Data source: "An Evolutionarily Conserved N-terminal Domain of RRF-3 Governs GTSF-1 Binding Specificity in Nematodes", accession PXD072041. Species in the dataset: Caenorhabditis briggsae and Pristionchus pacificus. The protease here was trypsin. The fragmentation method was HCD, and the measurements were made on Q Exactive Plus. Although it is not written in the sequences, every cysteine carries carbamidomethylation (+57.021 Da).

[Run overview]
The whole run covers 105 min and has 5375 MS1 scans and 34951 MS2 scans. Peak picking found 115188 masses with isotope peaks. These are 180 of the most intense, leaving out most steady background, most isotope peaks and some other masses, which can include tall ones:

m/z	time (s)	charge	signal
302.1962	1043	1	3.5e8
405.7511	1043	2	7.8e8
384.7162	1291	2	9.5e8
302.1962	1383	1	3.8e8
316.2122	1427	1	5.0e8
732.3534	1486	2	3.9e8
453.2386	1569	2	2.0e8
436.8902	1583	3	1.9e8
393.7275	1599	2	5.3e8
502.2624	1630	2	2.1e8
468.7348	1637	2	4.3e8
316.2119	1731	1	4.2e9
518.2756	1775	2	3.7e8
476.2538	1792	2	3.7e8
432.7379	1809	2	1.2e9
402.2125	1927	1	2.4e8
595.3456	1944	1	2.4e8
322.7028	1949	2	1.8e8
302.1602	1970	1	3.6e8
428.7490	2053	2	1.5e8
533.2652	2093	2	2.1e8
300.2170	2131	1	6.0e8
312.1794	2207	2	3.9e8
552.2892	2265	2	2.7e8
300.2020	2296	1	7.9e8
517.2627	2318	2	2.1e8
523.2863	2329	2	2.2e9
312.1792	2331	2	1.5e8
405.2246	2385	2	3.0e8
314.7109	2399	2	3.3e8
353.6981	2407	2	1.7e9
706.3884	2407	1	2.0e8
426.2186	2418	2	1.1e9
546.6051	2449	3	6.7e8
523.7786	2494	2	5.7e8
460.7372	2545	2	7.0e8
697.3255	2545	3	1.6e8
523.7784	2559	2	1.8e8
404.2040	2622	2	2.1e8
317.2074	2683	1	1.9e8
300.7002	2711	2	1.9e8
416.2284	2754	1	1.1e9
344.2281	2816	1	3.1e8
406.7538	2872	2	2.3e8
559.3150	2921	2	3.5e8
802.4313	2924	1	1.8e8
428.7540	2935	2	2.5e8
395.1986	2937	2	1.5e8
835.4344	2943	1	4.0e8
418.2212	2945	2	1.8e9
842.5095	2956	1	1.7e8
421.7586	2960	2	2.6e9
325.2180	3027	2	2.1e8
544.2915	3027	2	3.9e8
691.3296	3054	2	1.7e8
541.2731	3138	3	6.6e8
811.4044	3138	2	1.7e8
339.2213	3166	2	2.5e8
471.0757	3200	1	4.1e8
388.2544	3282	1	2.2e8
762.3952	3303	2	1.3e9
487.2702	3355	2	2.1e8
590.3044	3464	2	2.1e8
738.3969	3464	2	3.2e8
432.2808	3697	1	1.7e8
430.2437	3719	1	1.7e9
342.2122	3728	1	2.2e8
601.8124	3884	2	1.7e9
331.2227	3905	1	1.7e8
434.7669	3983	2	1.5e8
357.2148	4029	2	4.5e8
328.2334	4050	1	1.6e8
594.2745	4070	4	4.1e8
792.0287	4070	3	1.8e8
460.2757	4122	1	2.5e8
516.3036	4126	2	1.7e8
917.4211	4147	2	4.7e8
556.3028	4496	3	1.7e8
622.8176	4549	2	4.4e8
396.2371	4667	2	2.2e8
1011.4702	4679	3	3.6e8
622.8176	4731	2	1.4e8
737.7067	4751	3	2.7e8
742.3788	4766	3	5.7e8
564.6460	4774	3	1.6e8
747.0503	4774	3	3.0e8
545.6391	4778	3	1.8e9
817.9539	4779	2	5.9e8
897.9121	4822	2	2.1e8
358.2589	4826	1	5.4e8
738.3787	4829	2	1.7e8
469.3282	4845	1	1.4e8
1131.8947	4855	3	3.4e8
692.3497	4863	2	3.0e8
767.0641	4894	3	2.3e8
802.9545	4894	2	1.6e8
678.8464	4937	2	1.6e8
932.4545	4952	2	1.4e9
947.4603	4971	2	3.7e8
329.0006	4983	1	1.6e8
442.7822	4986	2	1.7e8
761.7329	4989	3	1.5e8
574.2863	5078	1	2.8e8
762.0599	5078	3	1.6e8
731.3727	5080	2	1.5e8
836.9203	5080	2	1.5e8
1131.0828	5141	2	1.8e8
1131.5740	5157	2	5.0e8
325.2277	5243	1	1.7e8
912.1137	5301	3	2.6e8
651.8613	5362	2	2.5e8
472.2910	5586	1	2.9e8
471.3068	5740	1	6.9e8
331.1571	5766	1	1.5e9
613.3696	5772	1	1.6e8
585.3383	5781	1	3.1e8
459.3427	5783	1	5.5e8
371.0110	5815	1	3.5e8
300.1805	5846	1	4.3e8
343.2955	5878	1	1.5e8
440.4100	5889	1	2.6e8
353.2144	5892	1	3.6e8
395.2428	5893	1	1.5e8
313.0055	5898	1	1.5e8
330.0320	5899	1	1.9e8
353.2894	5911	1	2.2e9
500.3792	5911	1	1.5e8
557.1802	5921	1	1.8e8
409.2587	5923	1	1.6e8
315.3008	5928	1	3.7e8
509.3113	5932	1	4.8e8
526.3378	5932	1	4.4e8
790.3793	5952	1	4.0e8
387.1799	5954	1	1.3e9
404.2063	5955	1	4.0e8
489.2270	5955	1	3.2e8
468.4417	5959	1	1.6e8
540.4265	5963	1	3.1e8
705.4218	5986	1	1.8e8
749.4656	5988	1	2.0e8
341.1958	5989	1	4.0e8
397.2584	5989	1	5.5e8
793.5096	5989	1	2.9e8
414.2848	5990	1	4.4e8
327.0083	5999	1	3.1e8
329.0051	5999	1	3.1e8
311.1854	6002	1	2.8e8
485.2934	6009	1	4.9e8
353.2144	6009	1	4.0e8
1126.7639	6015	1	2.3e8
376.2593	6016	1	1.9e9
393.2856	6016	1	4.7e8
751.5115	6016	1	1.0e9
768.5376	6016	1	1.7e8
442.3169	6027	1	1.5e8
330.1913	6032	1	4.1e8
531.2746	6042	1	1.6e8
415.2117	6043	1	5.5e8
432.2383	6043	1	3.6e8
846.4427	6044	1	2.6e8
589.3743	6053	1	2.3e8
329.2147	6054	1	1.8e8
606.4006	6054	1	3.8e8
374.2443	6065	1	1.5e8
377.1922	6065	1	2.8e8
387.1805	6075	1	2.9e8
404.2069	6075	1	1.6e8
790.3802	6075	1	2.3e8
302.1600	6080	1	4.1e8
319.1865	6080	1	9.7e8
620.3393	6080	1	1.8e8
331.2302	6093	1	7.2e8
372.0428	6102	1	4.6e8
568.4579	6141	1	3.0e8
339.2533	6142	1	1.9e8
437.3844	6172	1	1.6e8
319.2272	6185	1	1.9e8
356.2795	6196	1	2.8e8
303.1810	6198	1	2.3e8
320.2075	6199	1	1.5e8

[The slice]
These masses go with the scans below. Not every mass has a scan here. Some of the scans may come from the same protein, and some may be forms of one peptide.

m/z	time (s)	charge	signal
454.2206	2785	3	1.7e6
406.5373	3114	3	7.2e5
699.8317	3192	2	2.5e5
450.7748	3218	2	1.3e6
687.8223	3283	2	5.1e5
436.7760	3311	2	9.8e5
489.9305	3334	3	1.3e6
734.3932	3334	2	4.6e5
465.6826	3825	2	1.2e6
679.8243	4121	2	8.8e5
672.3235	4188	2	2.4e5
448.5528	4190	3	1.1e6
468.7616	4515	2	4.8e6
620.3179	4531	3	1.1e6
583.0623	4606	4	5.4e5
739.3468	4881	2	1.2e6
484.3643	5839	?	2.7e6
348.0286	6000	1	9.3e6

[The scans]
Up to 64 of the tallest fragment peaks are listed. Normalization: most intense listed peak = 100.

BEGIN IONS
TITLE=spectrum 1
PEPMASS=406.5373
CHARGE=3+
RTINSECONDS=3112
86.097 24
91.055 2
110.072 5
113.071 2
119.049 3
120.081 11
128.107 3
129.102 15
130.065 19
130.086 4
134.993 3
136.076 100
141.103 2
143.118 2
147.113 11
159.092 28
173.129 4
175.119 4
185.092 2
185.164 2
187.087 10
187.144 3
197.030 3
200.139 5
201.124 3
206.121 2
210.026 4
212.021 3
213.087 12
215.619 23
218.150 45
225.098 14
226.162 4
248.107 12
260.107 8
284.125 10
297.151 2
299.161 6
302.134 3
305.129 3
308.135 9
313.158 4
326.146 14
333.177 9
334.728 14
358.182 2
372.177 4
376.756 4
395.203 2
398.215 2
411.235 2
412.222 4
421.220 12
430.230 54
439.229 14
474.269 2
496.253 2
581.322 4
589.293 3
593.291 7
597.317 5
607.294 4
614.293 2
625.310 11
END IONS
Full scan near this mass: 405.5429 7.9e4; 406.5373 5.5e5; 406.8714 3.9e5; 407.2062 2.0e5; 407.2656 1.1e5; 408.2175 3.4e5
Identified fragments: {"y1": 147.113, "y2": 218.150, "y3": 333.177, "y4": 430.230, "y4 2+": 215.619, "y5": 593.291, "y5 2+": 297.151, "b2": 225.098, "b3": 326.146, "b4": 439.229, "b5": 625.310, "b5 2+": 313.158, "y1-H2O": 129.102, "y1-NH3": 130.086, "y2-H2O": 200.139, "y2-NH3": 201.124, "y4-H2O": 412.222, "b3-H2O": 308.135, "b4-H2O": 421.220, "b5-H2O": 607.294, "a4": 411.235, "a5": 597.317, "PD-CO internal": 185.092, "PD internal": 213.087, "PDA internal": 284.125, "imm(L/I)": 86.097, "imm(H)": 110.072, "imm(Y)": 136.076, "imm(W)": 159.092}
Call: SHTIWYPDAK
Certainty: 99%
Source protein: Complex I-49kD (WBGene00108367, A0A454XZ18, Pristionchus pacificus)

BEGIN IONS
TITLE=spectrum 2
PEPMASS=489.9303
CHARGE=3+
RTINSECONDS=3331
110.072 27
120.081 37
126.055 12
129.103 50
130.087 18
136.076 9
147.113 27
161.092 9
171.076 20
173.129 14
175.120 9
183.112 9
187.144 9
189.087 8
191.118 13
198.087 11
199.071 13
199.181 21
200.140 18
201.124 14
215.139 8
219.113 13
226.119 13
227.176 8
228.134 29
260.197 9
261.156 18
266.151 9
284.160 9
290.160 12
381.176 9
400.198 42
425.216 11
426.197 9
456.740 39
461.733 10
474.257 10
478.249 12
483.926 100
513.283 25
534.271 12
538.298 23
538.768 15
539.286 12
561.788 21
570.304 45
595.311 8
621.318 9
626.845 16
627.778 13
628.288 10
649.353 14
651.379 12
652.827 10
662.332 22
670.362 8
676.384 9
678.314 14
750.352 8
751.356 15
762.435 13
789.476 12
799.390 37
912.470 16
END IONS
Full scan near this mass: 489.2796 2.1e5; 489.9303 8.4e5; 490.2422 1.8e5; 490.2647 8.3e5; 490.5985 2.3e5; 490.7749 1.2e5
Identified fragments: {"y1": 147.113, "y2": 261.156, "y4": 534.271, "y5": 662.332, "y6": 799.390, "y6 2+": 400.198, "y7": 912.470, "y7 2+": 456.740, "y8 2+": 513.283, "y9 2+": 570.304, "y10 2+": 626.845, "y11 2+": 670.362, "y1-H2O": 129.103, "y1-NH3": 130.087, "y9-NH3 2+": 561.788, "b2-H2O": 198.087, "b2-NH3": 199.071, "b4-H2O": 425.216, "b4-NH3": 426.197, "b5-H2O": 538.298, "b5-NH3": 539.286, "b6-H2O": 651.379, "b9-H2O 2+": 538.768, "b10-H2O 2+": 595.311, "b11-NH3 2+": 652.827, "p-H2O 3+": 483.926, "SL-CO internal": 173.129, "SL-H2O internal": 183.112, "II-CO internal": 199.181, "LN-CO internal": 200.140, "SL internal": 201.124, "II internal": 227.176, "LN internal": 228.134, "imm(H)": 110.072}
Call: QSLNIIHQCLNK
Certainty: 99%
Source protein: Complex I-49kD (WBGene00108367, A0A454XZ18, Pristionchus pacificus)

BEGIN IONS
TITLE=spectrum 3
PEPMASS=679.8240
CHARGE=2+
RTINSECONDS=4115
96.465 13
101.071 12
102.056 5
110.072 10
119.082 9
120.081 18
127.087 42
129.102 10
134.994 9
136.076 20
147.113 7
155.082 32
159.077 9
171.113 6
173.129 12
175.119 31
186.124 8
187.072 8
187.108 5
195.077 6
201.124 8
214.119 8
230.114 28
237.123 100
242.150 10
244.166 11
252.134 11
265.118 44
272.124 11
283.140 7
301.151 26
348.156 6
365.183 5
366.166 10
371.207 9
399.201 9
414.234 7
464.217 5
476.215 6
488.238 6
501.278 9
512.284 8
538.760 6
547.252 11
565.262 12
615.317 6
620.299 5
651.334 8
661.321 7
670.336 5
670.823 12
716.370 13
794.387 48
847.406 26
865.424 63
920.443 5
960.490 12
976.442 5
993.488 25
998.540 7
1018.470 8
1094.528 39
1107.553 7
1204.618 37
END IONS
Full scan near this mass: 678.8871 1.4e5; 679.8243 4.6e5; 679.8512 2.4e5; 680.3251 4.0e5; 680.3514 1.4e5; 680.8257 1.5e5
Identified fragments: {"y1": 175.119, "y6": 794.387, "y7": 865.424, "y8": 993.488, "y9": 1094.528, "b2": 265.118, "b3": 366.166, "b5": 565.262, "y7-H2O": 847.406, "y8-H2O 2+": 488.238, "y9-H2O 2+": 538.760, "y10-H2O 2+": 620.299, "b3-H2O": 348.156, "b4-H2O": 476.215, "b5-H2O": 547.252, "b6-NH3": 661.321, "a2": 237.123, "p-H2O 2+": 670.823, "TQ internal": 230.114, "TQA-H2O internal": 283.140, "TQA internal": 301.151, "TQAL internal": 414.234, "YTQA internal": 464.217, "imm(Q)": 101.071, "imm(Y)": 136.076}
Call: TYTQALPYMDR
Certainty: 99%
Source protein: Complex I-49kD (WBGene00108367, A0A454XZ18, Pristionchus pacificus)

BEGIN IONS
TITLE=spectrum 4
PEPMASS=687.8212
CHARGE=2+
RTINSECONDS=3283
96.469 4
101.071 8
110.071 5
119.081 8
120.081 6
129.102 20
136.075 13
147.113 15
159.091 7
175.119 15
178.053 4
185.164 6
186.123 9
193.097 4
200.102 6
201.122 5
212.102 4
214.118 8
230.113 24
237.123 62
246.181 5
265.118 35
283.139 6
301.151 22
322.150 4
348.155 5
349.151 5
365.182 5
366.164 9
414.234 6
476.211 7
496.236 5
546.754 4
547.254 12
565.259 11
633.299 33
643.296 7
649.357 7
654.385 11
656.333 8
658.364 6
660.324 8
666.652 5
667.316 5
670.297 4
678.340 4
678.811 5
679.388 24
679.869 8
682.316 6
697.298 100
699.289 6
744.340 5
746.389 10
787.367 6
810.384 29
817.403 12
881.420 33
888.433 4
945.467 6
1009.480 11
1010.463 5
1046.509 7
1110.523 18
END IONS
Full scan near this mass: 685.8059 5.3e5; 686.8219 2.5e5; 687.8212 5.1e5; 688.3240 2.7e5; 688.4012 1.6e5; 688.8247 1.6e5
Against scan 3, the neutral mass is about 15.99 Da heavier. The peaks in common include that scan's b2, b3, b5 and y1. Moved by the same mass: scan 3's y6 to 810.384, y7 to 881.420, y8 to 1009.480, y9 to 1110.523.
Identified fragments: {"y1": 175.119, "y5": 697.298, "y5 2+": 349.151, "y6": 810.384, "y7": 881.420, "y8": 1009.480, "y9": 1110.523, "b2": 265.118, "b3": 366.164, "b5": 565.259, "b6": 678.340, "y5-CH4SO": 633.299, "y6-CH4SO": 746.389, "y8-H2O 2+": 496.236, "y9-H2O 2+": 546.754, "b3-H2O": 348.155, "b4-H2O": 476.211, "b5-H2O": 547.254, "a2": 237.123, "p-H2O 2+": 678.811, "QA internal": 200.102, "TQ-H2O internal": 212.102, "TQ internal": 230.113, "TQA-H2O internal": 283.139, "TQA internal": 301.151, "TQAL internal": 414.234, "imm(Q)": 101.071, "imm(Y)": 136.075}
Call: TYTQALPYM(ox)DR
Certainty: 99%
Source protein: Complex I-49kD (WBGene00108367, A0A454XZ18, Pristionchus pacificus)

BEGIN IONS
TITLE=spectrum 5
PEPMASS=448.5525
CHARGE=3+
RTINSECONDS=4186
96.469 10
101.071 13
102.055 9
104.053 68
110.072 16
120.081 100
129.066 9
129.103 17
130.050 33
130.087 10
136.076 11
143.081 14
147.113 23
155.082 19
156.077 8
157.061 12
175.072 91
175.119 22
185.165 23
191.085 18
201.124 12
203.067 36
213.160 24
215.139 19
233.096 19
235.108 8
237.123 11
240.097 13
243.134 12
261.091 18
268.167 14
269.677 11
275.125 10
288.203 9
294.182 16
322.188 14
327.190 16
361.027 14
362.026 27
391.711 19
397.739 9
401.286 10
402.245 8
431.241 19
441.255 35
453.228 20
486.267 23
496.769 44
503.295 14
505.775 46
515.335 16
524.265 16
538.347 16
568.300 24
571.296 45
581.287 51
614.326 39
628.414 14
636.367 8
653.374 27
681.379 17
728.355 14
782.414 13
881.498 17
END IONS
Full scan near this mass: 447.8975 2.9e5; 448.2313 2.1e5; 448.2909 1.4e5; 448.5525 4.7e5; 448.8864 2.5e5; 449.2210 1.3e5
Identified fragments: {"y1": 147.113, "y2": 294.182, "y3": 431.241, "y4": 568.300, "y5": 681.379, "y6 2+": 397.739, "y7": 881.498, "y7 2+": 441.255, "y8 2+": 505.775, "y9 2+": 571.296, "b2": 203.067, "y1-H2O": 129.103, "y1-NH3": 130.087, "y8-H2O 2+": 496.769, "a2": 175.072, "SL internal": 201.124, "ME-CO internal": 233.096, "ME internal": 261.091, "HH internal": 275.125, "imm(E)": 102.055, "imm(M)": 104.053, "imm(H)": 110.072, "imm(F)": 120.081}
Call: DSMESLIHHFK
Certainty: 99%
Source protein: Complex I-49kD (WBGene00108367, A0A454XZ18, Pristionchus pacificus)

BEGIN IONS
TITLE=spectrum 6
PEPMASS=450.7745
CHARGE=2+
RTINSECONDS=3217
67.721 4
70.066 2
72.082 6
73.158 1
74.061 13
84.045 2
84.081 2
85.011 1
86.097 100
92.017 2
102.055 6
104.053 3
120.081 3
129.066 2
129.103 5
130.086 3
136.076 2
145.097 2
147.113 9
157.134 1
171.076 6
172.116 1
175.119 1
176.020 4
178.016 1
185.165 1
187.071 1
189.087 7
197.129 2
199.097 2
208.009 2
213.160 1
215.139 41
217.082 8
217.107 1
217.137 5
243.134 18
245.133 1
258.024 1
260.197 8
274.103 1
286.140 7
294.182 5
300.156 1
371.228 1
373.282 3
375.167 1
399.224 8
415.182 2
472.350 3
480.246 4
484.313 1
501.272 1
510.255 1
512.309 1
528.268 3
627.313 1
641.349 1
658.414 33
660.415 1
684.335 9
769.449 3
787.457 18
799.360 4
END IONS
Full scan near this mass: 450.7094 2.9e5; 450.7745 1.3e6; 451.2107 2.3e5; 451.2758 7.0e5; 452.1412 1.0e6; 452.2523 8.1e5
Identified fragments: {"y1": 147.113, "y2": 260.197, "y3": 373.282, "y4": 472.350, "y6": 658.414, "y7": 787.457, "b2": 243.134, "b3": 300.156, "b5": 528.268, "b6": 641.349, "y1-H2O": 129.103, "y1-NH3": 130.086, "y7-H2O": 769.449, "b5-H2O": 510.255, "a2": 215.139, "VI-CO internal": 185.165, "EG internal": 187.071, "VI internal": 213.160, "GEV internal": 286.140, "GEVI internal": 399.224, "EGEV internal": 415.182, "imm(V)": 72.082, "imm(E-H2O)": 84.045, "imm(K-NH3)": 84.081, "imm(L/I)": 86.097, "imm(E)": 102.055}
Call: LEGEVIIK
Certainty: 99%
Source protein: Complex I-49kD (WBGene00108367, A0A454XZ18, Pristionchus pacificus)

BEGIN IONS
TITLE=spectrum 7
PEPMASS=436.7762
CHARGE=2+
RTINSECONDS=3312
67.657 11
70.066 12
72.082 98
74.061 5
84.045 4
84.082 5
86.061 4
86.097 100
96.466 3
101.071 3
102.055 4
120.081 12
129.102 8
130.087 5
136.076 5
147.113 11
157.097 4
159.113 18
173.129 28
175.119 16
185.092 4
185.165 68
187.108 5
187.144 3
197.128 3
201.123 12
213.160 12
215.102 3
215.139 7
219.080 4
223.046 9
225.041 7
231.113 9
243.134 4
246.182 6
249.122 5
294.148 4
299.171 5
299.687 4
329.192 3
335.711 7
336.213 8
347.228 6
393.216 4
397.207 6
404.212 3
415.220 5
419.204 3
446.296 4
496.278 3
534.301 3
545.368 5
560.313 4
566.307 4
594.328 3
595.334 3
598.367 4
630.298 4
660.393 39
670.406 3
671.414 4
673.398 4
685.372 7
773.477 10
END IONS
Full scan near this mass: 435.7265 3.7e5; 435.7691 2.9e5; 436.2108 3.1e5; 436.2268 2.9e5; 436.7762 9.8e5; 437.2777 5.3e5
Identified fragments: {"y1": 147.113, "y2": 246.182, "y3": 347.228, "y4": 446.296, "y5": 545.368, "y6": 660.393, "y7": 773.477, "b2": 213.160, "y1-H2O": 129.102, "y1-NH3": 130.087, "y4-NH3 2+": 215.139, "a2": 185.165, "VT-CO internal": 173.129, "DV-CO internal": 187.108, "VT internal": 201.123, "DV internal": 215.102, "DVVT internal": 415.220, "imm(V)": 72.082, "imm(T)": 74.061, "imm(K-NH3)": 84.082, "imm(L/I)": 86.097}
Call: VIDVVTVK
Certainty: 99%
Source protein: Carboxypeptidase (WBGene00273781, A0A2A6B769, Pristionchus pacificus)

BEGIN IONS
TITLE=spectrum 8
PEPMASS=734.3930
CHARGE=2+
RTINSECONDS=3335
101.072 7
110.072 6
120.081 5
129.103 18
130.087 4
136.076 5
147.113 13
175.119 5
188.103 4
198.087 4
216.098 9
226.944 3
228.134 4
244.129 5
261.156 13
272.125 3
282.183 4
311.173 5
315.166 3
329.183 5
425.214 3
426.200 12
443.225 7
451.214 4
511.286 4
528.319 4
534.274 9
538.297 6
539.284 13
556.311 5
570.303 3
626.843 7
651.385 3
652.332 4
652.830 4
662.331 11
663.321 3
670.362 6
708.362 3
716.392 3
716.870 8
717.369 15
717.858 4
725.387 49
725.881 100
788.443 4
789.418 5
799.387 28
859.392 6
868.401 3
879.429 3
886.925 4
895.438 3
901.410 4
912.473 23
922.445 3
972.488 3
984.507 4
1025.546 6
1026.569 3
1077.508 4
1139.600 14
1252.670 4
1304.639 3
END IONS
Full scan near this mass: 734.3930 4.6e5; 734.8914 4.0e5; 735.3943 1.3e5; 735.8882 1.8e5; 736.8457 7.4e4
The same neutral mass as scan 2, in a different charge state and at about the same time. Shared peaks include scan 2's y2, y4, y5, y6, y7, y9 2+, y10 2+ and y11 2+.
Identified fragments: {"y1": 147.113, "y2": 261.156, "y4": 534.274, "y5": 662.331, "y6": 799.387, "y7": 912.473, "y9": 1139.600, "y9 2+": 570.303, "y10 2+": 626.843, "y11 2+": 670.362, "b2": 216.098, "b3": 329.183, "b4": 443.225, "b5": 556.311, "y1-H2O": 129.103, "y1-NH3": 130.087, "y2-NH3": 244.129, "y7-NH3": 895.438, "b2-H2O": 198.087, "b3-H2O": 311.173, "b4-H2O": 425.214, "b4-NH3": 426.200, "b5-H2O": 538.297, "b5-NH3": 539.284, "b6-H2O": 651.385, "b7-H2O": 788.443, "b7-NH3": 789.418, "b9-NH3": 1077.508, "b11-NH3": 1304.639, "b11-H2O 2+": 652.332, "b11-NH3 2+": 652.830, "a1": 101.072, "a2": 188.103, "p-H2O 2+": 725.387, "p-NH3 2+": 725.881, "LN internal": 228.134, "SLN internal": 315.166, "imm(H)": 110.072}
Call: QSLNIIHQCLNK
Certainty: 99%
Source protein: Complex I-49kD (WBGene00108367, A0A454XZ18, Pristionchus pacificus)

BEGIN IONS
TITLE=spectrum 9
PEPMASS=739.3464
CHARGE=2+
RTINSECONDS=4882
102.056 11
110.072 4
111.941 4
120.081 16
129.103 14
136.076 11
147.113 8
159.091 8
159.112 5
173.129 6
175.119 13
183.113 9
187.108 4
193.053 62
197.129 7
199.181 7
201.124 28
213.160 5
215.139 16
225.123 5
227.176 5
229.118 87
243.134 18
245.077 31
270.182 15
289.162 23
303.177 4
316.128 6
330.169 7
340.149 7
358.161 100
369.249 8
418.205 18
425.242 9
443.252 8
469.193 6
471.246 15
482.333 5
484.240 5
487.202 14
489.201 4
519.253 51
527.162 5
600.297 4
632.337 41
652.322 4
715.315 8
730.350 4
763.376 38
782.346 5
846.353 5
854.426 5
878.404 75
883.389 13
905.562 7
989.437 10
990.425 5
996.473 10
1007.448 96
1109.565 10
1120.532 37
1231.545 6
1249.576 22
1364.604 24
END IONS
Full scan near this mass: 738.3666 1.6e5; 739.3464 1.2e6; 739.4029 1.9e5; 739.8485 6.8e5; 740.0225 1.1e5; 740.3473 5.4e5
Identified fragments: {"y1": 175.119, "y2": 289.162, "y3": 418.205, "y4": 519.253, "y5": 632.337, "y6": 763.376, "y7": 878.404, "y8": 1007.448, "y9": 1120.532, "y10": 1249.576, "y11": 1364.604, "b2": 229.118, "b3": 358.161, "b4": 471.246, "b6": 715.315, "b7": 846.353, "y8-H2O": 989.437, "y8-NH3": 990.425, "b3-H2O": 340.149, "a2": 201.124, "a3": 330.169, "a4": 443.252, "LT-H2O internal": 197.129, "LT internal": 215.139, "EL-H2O internal": 225.123, "EL internal": 243.134, "DE internal": 245.077, "DELE internal": 487.202, "LEDM internal": 489.201, "imm(E)": 102.056}
Call: IDELEDMLTENR
Certainty: 99%
Source protein: Complex I-49kD (WBGene00108367, A0A454XZ18, Pristionchus pacificus)

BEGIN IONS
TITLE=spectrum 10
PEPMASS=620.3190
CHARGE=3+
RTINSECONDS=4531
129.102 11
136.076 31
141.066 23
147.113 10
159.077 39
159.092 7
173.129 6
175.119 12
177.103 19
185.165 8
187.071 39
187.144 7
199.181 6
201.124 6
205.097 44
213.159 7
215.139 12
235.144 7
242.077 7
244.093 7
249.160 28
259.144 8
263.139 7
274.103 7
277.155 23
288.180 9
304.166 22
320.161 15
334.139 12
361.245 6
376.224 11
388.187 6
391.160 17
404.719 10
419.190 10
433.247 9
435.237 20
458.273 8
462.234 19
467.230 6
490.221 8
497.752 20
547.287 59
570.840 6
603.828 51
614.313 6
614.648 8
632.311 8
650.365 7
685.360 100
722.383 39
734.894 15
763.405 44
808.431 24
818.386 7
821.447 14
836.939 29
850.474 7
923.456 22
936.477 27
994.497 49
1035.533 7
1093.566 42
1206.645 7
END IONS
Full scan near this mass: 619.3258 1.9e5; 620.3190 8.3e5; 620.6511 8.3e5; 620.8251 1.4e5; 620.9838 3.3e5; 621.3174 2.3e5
Identified fragments: {"y1": 175.119, "y3": 435.237, "y5": 650.365, "y7": 808.431, "y7 2+": 404.719, "y8": 923.456, "y8 2+": 462.234, "y9": 994.497, "y9 2+": 497.752, "y10": 1093.566, "y10 2+": 547.287, "y11": 1206.645, "y11 2+": 603.828, "y12 2+": 685.360, "y13 2+": 734.894, "y14 2+": 763.405, "y15 2+": 836.939, "b2": 187.071, "b3": 334.139, "b4": 391.160, "b9": 936.477, "a2": 159.077, "p-H2O 3+": 614.313, "FG-CO internal": 177.103, "IV-CO internal": 185.165, "FG internal": 205.097, "IV internal": 213.159, "VY-CO internal": 235.144, "ADG internal": 244.093, "YI-CO internal": 249.160, "VY internal": 263.139, "DGT internal": 274.103, "YI internal": 277.155, "FGV internal": 304.166, "GVY internal": 320.161, "VYI internal": 376.224, "GVYI internal": 433.247, "FGVY internal": 467.230, "imm(Y)": 136.076, "p-H2O 3+ 13C": 614.648}
Call: GEFGVYIVADGTSKPYR
Certainty: 99%
Source protein: Complex I-49kD (WBGene00108367, A0A454XZ18, Pristionchus pacificus)

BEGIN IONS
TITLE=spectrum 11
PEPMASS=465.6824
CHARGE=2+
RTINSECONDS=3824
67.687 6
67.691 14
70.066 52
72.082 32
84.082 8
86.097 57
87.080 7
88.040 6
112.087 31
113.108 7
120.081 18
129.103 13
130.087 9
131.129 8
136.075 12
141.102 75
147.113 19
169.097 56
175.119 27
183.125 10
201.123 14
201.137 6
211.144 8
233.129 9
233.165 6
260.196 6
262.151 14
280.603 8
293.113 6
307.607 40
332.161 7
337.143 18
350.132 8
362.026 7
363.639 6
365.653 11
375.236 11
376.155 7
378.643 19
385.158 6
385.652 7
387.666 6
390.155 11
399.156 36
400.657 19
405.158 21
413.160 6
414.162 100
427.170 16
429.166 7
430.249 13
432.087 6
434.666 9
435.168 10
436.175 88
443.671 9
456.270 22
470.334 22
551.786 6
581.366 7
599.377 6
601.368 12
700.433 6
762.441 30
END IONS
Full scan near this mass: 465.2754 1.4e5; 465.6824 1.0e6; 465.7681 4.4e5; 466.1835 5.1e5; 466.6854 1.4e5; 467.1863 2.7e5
Identified fragments: none
Call: unidentified

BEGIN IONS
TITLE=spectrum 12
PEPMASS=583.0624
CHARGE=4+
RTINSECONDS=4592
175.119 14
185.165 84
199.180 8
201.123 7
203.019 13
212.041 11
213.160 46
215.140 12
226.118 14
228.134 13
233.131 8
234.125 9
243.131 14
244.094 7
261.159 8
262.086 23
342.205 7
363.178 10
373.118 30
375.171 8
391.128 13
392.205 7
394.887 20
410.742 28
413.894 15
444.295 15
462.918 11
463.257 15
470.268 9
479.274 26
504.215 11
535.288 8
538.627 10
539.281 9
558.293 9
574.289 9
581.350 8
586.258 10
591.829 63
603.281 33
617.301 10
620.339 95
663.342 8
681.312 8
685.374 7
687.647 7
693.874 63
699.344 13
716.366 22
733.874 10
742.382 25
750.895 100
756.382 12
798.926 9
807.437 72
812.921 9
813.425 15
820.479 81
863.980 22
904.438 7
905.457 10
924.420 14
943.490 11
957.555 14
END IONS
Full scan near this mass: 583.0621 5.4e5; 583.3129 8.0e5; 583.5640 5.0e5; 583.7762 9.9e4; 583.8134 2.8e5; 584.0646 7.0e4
Identified fragments: {"y1": 175.119, "y4": 444.295, "y5": 581.350, "y8": 820.479, "y8 2+": 410.742, "y9 2+": 479.274, "y11 2+": 591.829, "y11 3+": 394.887, "y12 2+": 620.339, "y12 3+": 413.894, "y13 2+": 693.874, "y13 3+": 462.918, "y14 2+": 750.895, "y15 2+": 807.437, "y15 3+": 538.627, "y16 2+": 863.980, "y18 3+": 663.342, "y20 4+": 558.293, "b2": 213.160, "b3": 342.205, "b5": 603.281, "b6": 716.366, "b8": 943.490, "y14-NH3 2+": 742.382, "y15-NH3 2+": 798.926, "b5-CH4SO": 539.281, "b5-NH3": 586.258, "b6-NH3": 699.344, "a2": 185.165, "PQ internal": 226.118, "LN internal": 228.134, "EN internal": 244.094, "NM(ox) internal": 262.086, "PQH internal": 363.178, "ENM(ox)-H2O internal": 373.118, "NM(ox)I internal": 375.171, "ENM(ox) internal": 391.128, "LENM(ox) internal": 504.215}
Call: VLENM(ox)ILNFGPQHPAAHGVLR
Certainty: 99%
Source protein: Complex I-49kD (WBGene00108367, A0A454XZ18, Pristionchus pacificus)

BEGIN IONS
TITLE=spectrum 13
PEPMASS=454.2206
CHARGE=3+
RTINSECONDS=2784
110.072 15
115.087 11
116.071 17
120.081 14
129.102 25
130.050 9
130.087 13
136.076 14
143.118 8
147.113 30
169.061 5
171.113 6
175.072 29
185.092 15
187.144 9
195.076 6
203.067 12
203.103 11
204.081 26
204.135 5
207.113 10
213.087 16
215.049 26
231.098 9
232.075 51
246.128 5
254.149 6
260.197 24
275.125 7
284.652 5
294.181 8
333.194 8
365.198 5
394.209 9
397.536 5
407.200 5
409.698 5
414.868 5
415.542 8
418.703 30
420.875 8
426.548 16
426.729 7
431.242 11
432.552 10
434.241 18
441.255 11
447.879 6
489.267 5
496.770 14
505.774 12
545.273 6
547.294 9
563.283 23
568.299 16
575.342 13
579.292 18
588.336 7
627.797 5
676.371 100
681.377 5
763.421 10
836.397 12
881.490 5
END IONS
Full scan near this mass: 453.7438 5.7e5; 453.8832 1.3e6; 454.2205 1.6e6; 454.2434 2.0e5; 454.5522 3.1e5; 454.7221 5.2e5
Identified fragments: {"y1": 147.113, "y2": 294.181, "y3": 431.242, "y4": 568.299, "y4 2+": 284.652, "y5": 681.377, "y7": 881.490, "y7 2+": 441.255, "y8 2+": 505.774, "y9 2+": 579.292, "y10 3+": 415.542, "b2": 203.067, "y1-H2O": 129.102, "y1-NH3": 130.087, "y8-H2O 2+": 496.770, "y9-CH4SO 2+": 547.294, "a2": 175.072, "p-CH4SO 3+": 432.552, "p-H2O 3+": 447.879, "imm(H)": 110.072, "imm(F)": 120.081}
Call: DSM(ox)ESLIHHFK with an M+1 precursor
Certainty: 99%
Source protein: Complex I-49kD (WBGene00108367, A0A454XZ18, Pristionchus pacificus)

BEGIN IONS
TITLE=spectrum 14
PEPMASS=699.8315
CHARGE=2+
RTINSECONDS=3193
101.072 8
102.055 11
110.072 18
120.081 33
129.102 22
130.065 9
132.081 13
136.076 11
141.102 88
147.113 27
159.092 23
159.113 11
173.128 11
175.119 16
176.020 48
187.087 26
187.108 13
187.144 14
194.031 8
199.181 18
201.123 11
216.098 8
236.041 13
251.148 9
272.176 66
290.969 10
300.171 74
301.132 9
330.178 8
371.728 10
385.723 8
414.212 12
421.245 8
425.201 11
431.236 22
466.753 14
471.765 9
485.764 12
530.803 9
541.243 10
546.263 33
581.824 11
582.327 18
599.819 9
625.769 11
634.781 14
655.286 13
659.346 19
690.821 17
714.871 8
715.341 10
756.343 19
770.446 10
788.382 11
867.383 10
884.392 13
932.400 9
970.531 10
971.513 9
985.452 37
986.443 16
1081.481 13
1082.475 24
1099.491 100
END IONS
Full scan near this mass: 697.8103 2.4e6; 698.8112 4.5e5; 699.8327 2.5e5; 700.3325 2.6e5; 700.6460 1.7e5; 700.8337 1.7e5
Identified fragments: {"y1": 147.113, "y3": 425.201, "y5": 655.286, "y6": 756.343, "y7": 884.392, "y8": 985.452, "y9": 1099.491, "b2": 300.171, "b3": 414.212, "y1-H2O": 129.102, "y7-NH3": 867.383, "y9-H2O": 1081.481, "y9-NH3": 1082.475, "y9-H2O 2+": 541.243, "y10-NH3 2+": 634.781, "a2": 272.176, "p-H2O 2+": 690.821, "NT internal": 216.098, "WN internal": 301.132, "imm(Q)": 101.072, "imm(E)": 102.055, "imm(Y)": 136.076, "imm(W)": 159.092}
Call: LWNTQTTEYDK
Certainty: 99%
Source protein: Complex I-49kD (WBGene00108367, A0A454XZ18, Pristionchus pacificus)

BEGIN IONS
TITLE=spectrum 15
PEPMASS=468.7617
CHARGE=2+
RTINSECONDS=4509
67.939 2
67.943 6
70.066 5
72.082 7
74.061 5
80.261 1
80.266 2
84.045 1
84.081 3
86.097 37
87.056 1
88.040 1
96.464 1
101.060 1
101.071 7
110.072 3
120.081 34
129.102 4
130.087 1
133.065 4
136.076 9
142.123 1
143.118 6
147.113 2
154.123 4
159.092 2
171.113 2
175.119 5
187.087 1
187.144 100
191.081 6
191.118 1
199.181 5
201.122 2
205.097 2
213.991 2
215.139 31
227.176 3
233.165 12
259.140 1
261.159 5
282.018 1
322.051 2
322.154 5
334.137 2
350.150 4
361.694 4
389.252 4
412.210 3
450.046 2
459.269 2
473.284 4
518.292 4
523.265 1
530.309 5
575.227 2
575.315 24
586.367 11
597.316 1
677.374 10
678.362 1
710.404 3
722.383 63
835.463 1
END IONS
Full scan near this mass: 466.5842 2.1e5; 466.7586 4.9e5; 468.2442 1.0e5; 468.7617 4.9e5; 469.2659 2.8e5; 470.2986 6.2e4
Identified fragments: {"y1": 175.119, "y3": 389.252, "y4": 518.292, "y5": 575.315, "y6": 722.383, "y6 2+": 361.694, "y7": 835.463, "b2": 215.139, "y2-NH3": 259.140, "a1": 74.061, "a2": 187.144, "FG internal": 205.097, "LF-CO internal": 233.165, "LF internal": 261.159, "FGE internal": 334.137, "imm(E-H2O)": 84.045, "imm(L/I)": 86.097, "imm(F)": 120.081}
Call: TLFGELTR
Certainty: 99%
Source protein: Complex I-49kD (WBGene00108367, A0A454XZ18, Pristionchus pacificus)

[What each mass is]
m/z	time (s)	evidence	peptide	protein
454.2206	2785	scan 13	DSM(ox)ESLIHHFK with an M+1 precursor	Complex I-49kD (A0A454XZ18)
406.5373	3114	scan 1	SHTIWYPDAK	Complex I-49kD (A0A454XZ18)
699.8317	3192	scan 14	LWNTQTTEYDK	Complex I-49kD (A0A454XZ18)
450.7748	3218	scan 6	LEGEVIIK	Complex I-49kD (A0A454XZ18)
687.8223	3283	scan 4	TYTQALPYM(ox)DR	Complex I-49kD (A0A454XZ18)
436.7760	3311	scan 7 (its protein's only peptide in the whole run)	VIDVVTVK	Carboxypeptidase (A0A2A6B769) (rests on one peptide)
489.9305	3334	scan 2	QSLNIIHQCLNK	Complex I-49kD (A0A454XZ18)
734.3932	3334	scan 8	QSLNIIHQCLNK	Complex I-49kD (A0A454XZ18)
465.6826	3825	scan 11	not assigned	-
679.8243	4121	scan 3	TYTQALPYMDR	Complex I-49kD (A0A454XZ18)
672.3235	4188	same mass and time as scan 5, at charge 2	DSMESLIHHFK	Complex I-49kD (A0A454XZ18)
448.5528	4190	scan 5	DSMESLIHHFK	Complex I-49kD (A0A454XZ18)
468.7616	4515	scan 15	TLFGELTR	Complex I-49kD (A0A454XZ18)
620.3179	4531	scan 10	GEFGVYIVADGTSKPYR	Complex I-49kD (A0A454XZ18)
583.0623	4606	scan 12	VLENM(ox)ILNFGPQHPAAHGVLR	Complex I-49kD (A0A454XZ18)
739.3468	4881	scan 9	IDELEDMLTENR	Complex I-49kD (A0A454XZ18)
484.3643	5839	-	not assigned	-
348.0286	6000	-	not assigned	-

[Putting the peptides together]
- Scans 1, 2, 3, 4, 5, 6, 8, 9, 10, 12, 13, 14 and 15: 10 peptides of Complex I-49kD (WBGene00108367, A0A454XZ18, Pristionchus pacificus). These scans cover residues 27-36, 50-60, 89-109, 114-121, 141-151, 185-192, 268-279, 352-363, 386-396 and 418-434 of its 476 residues.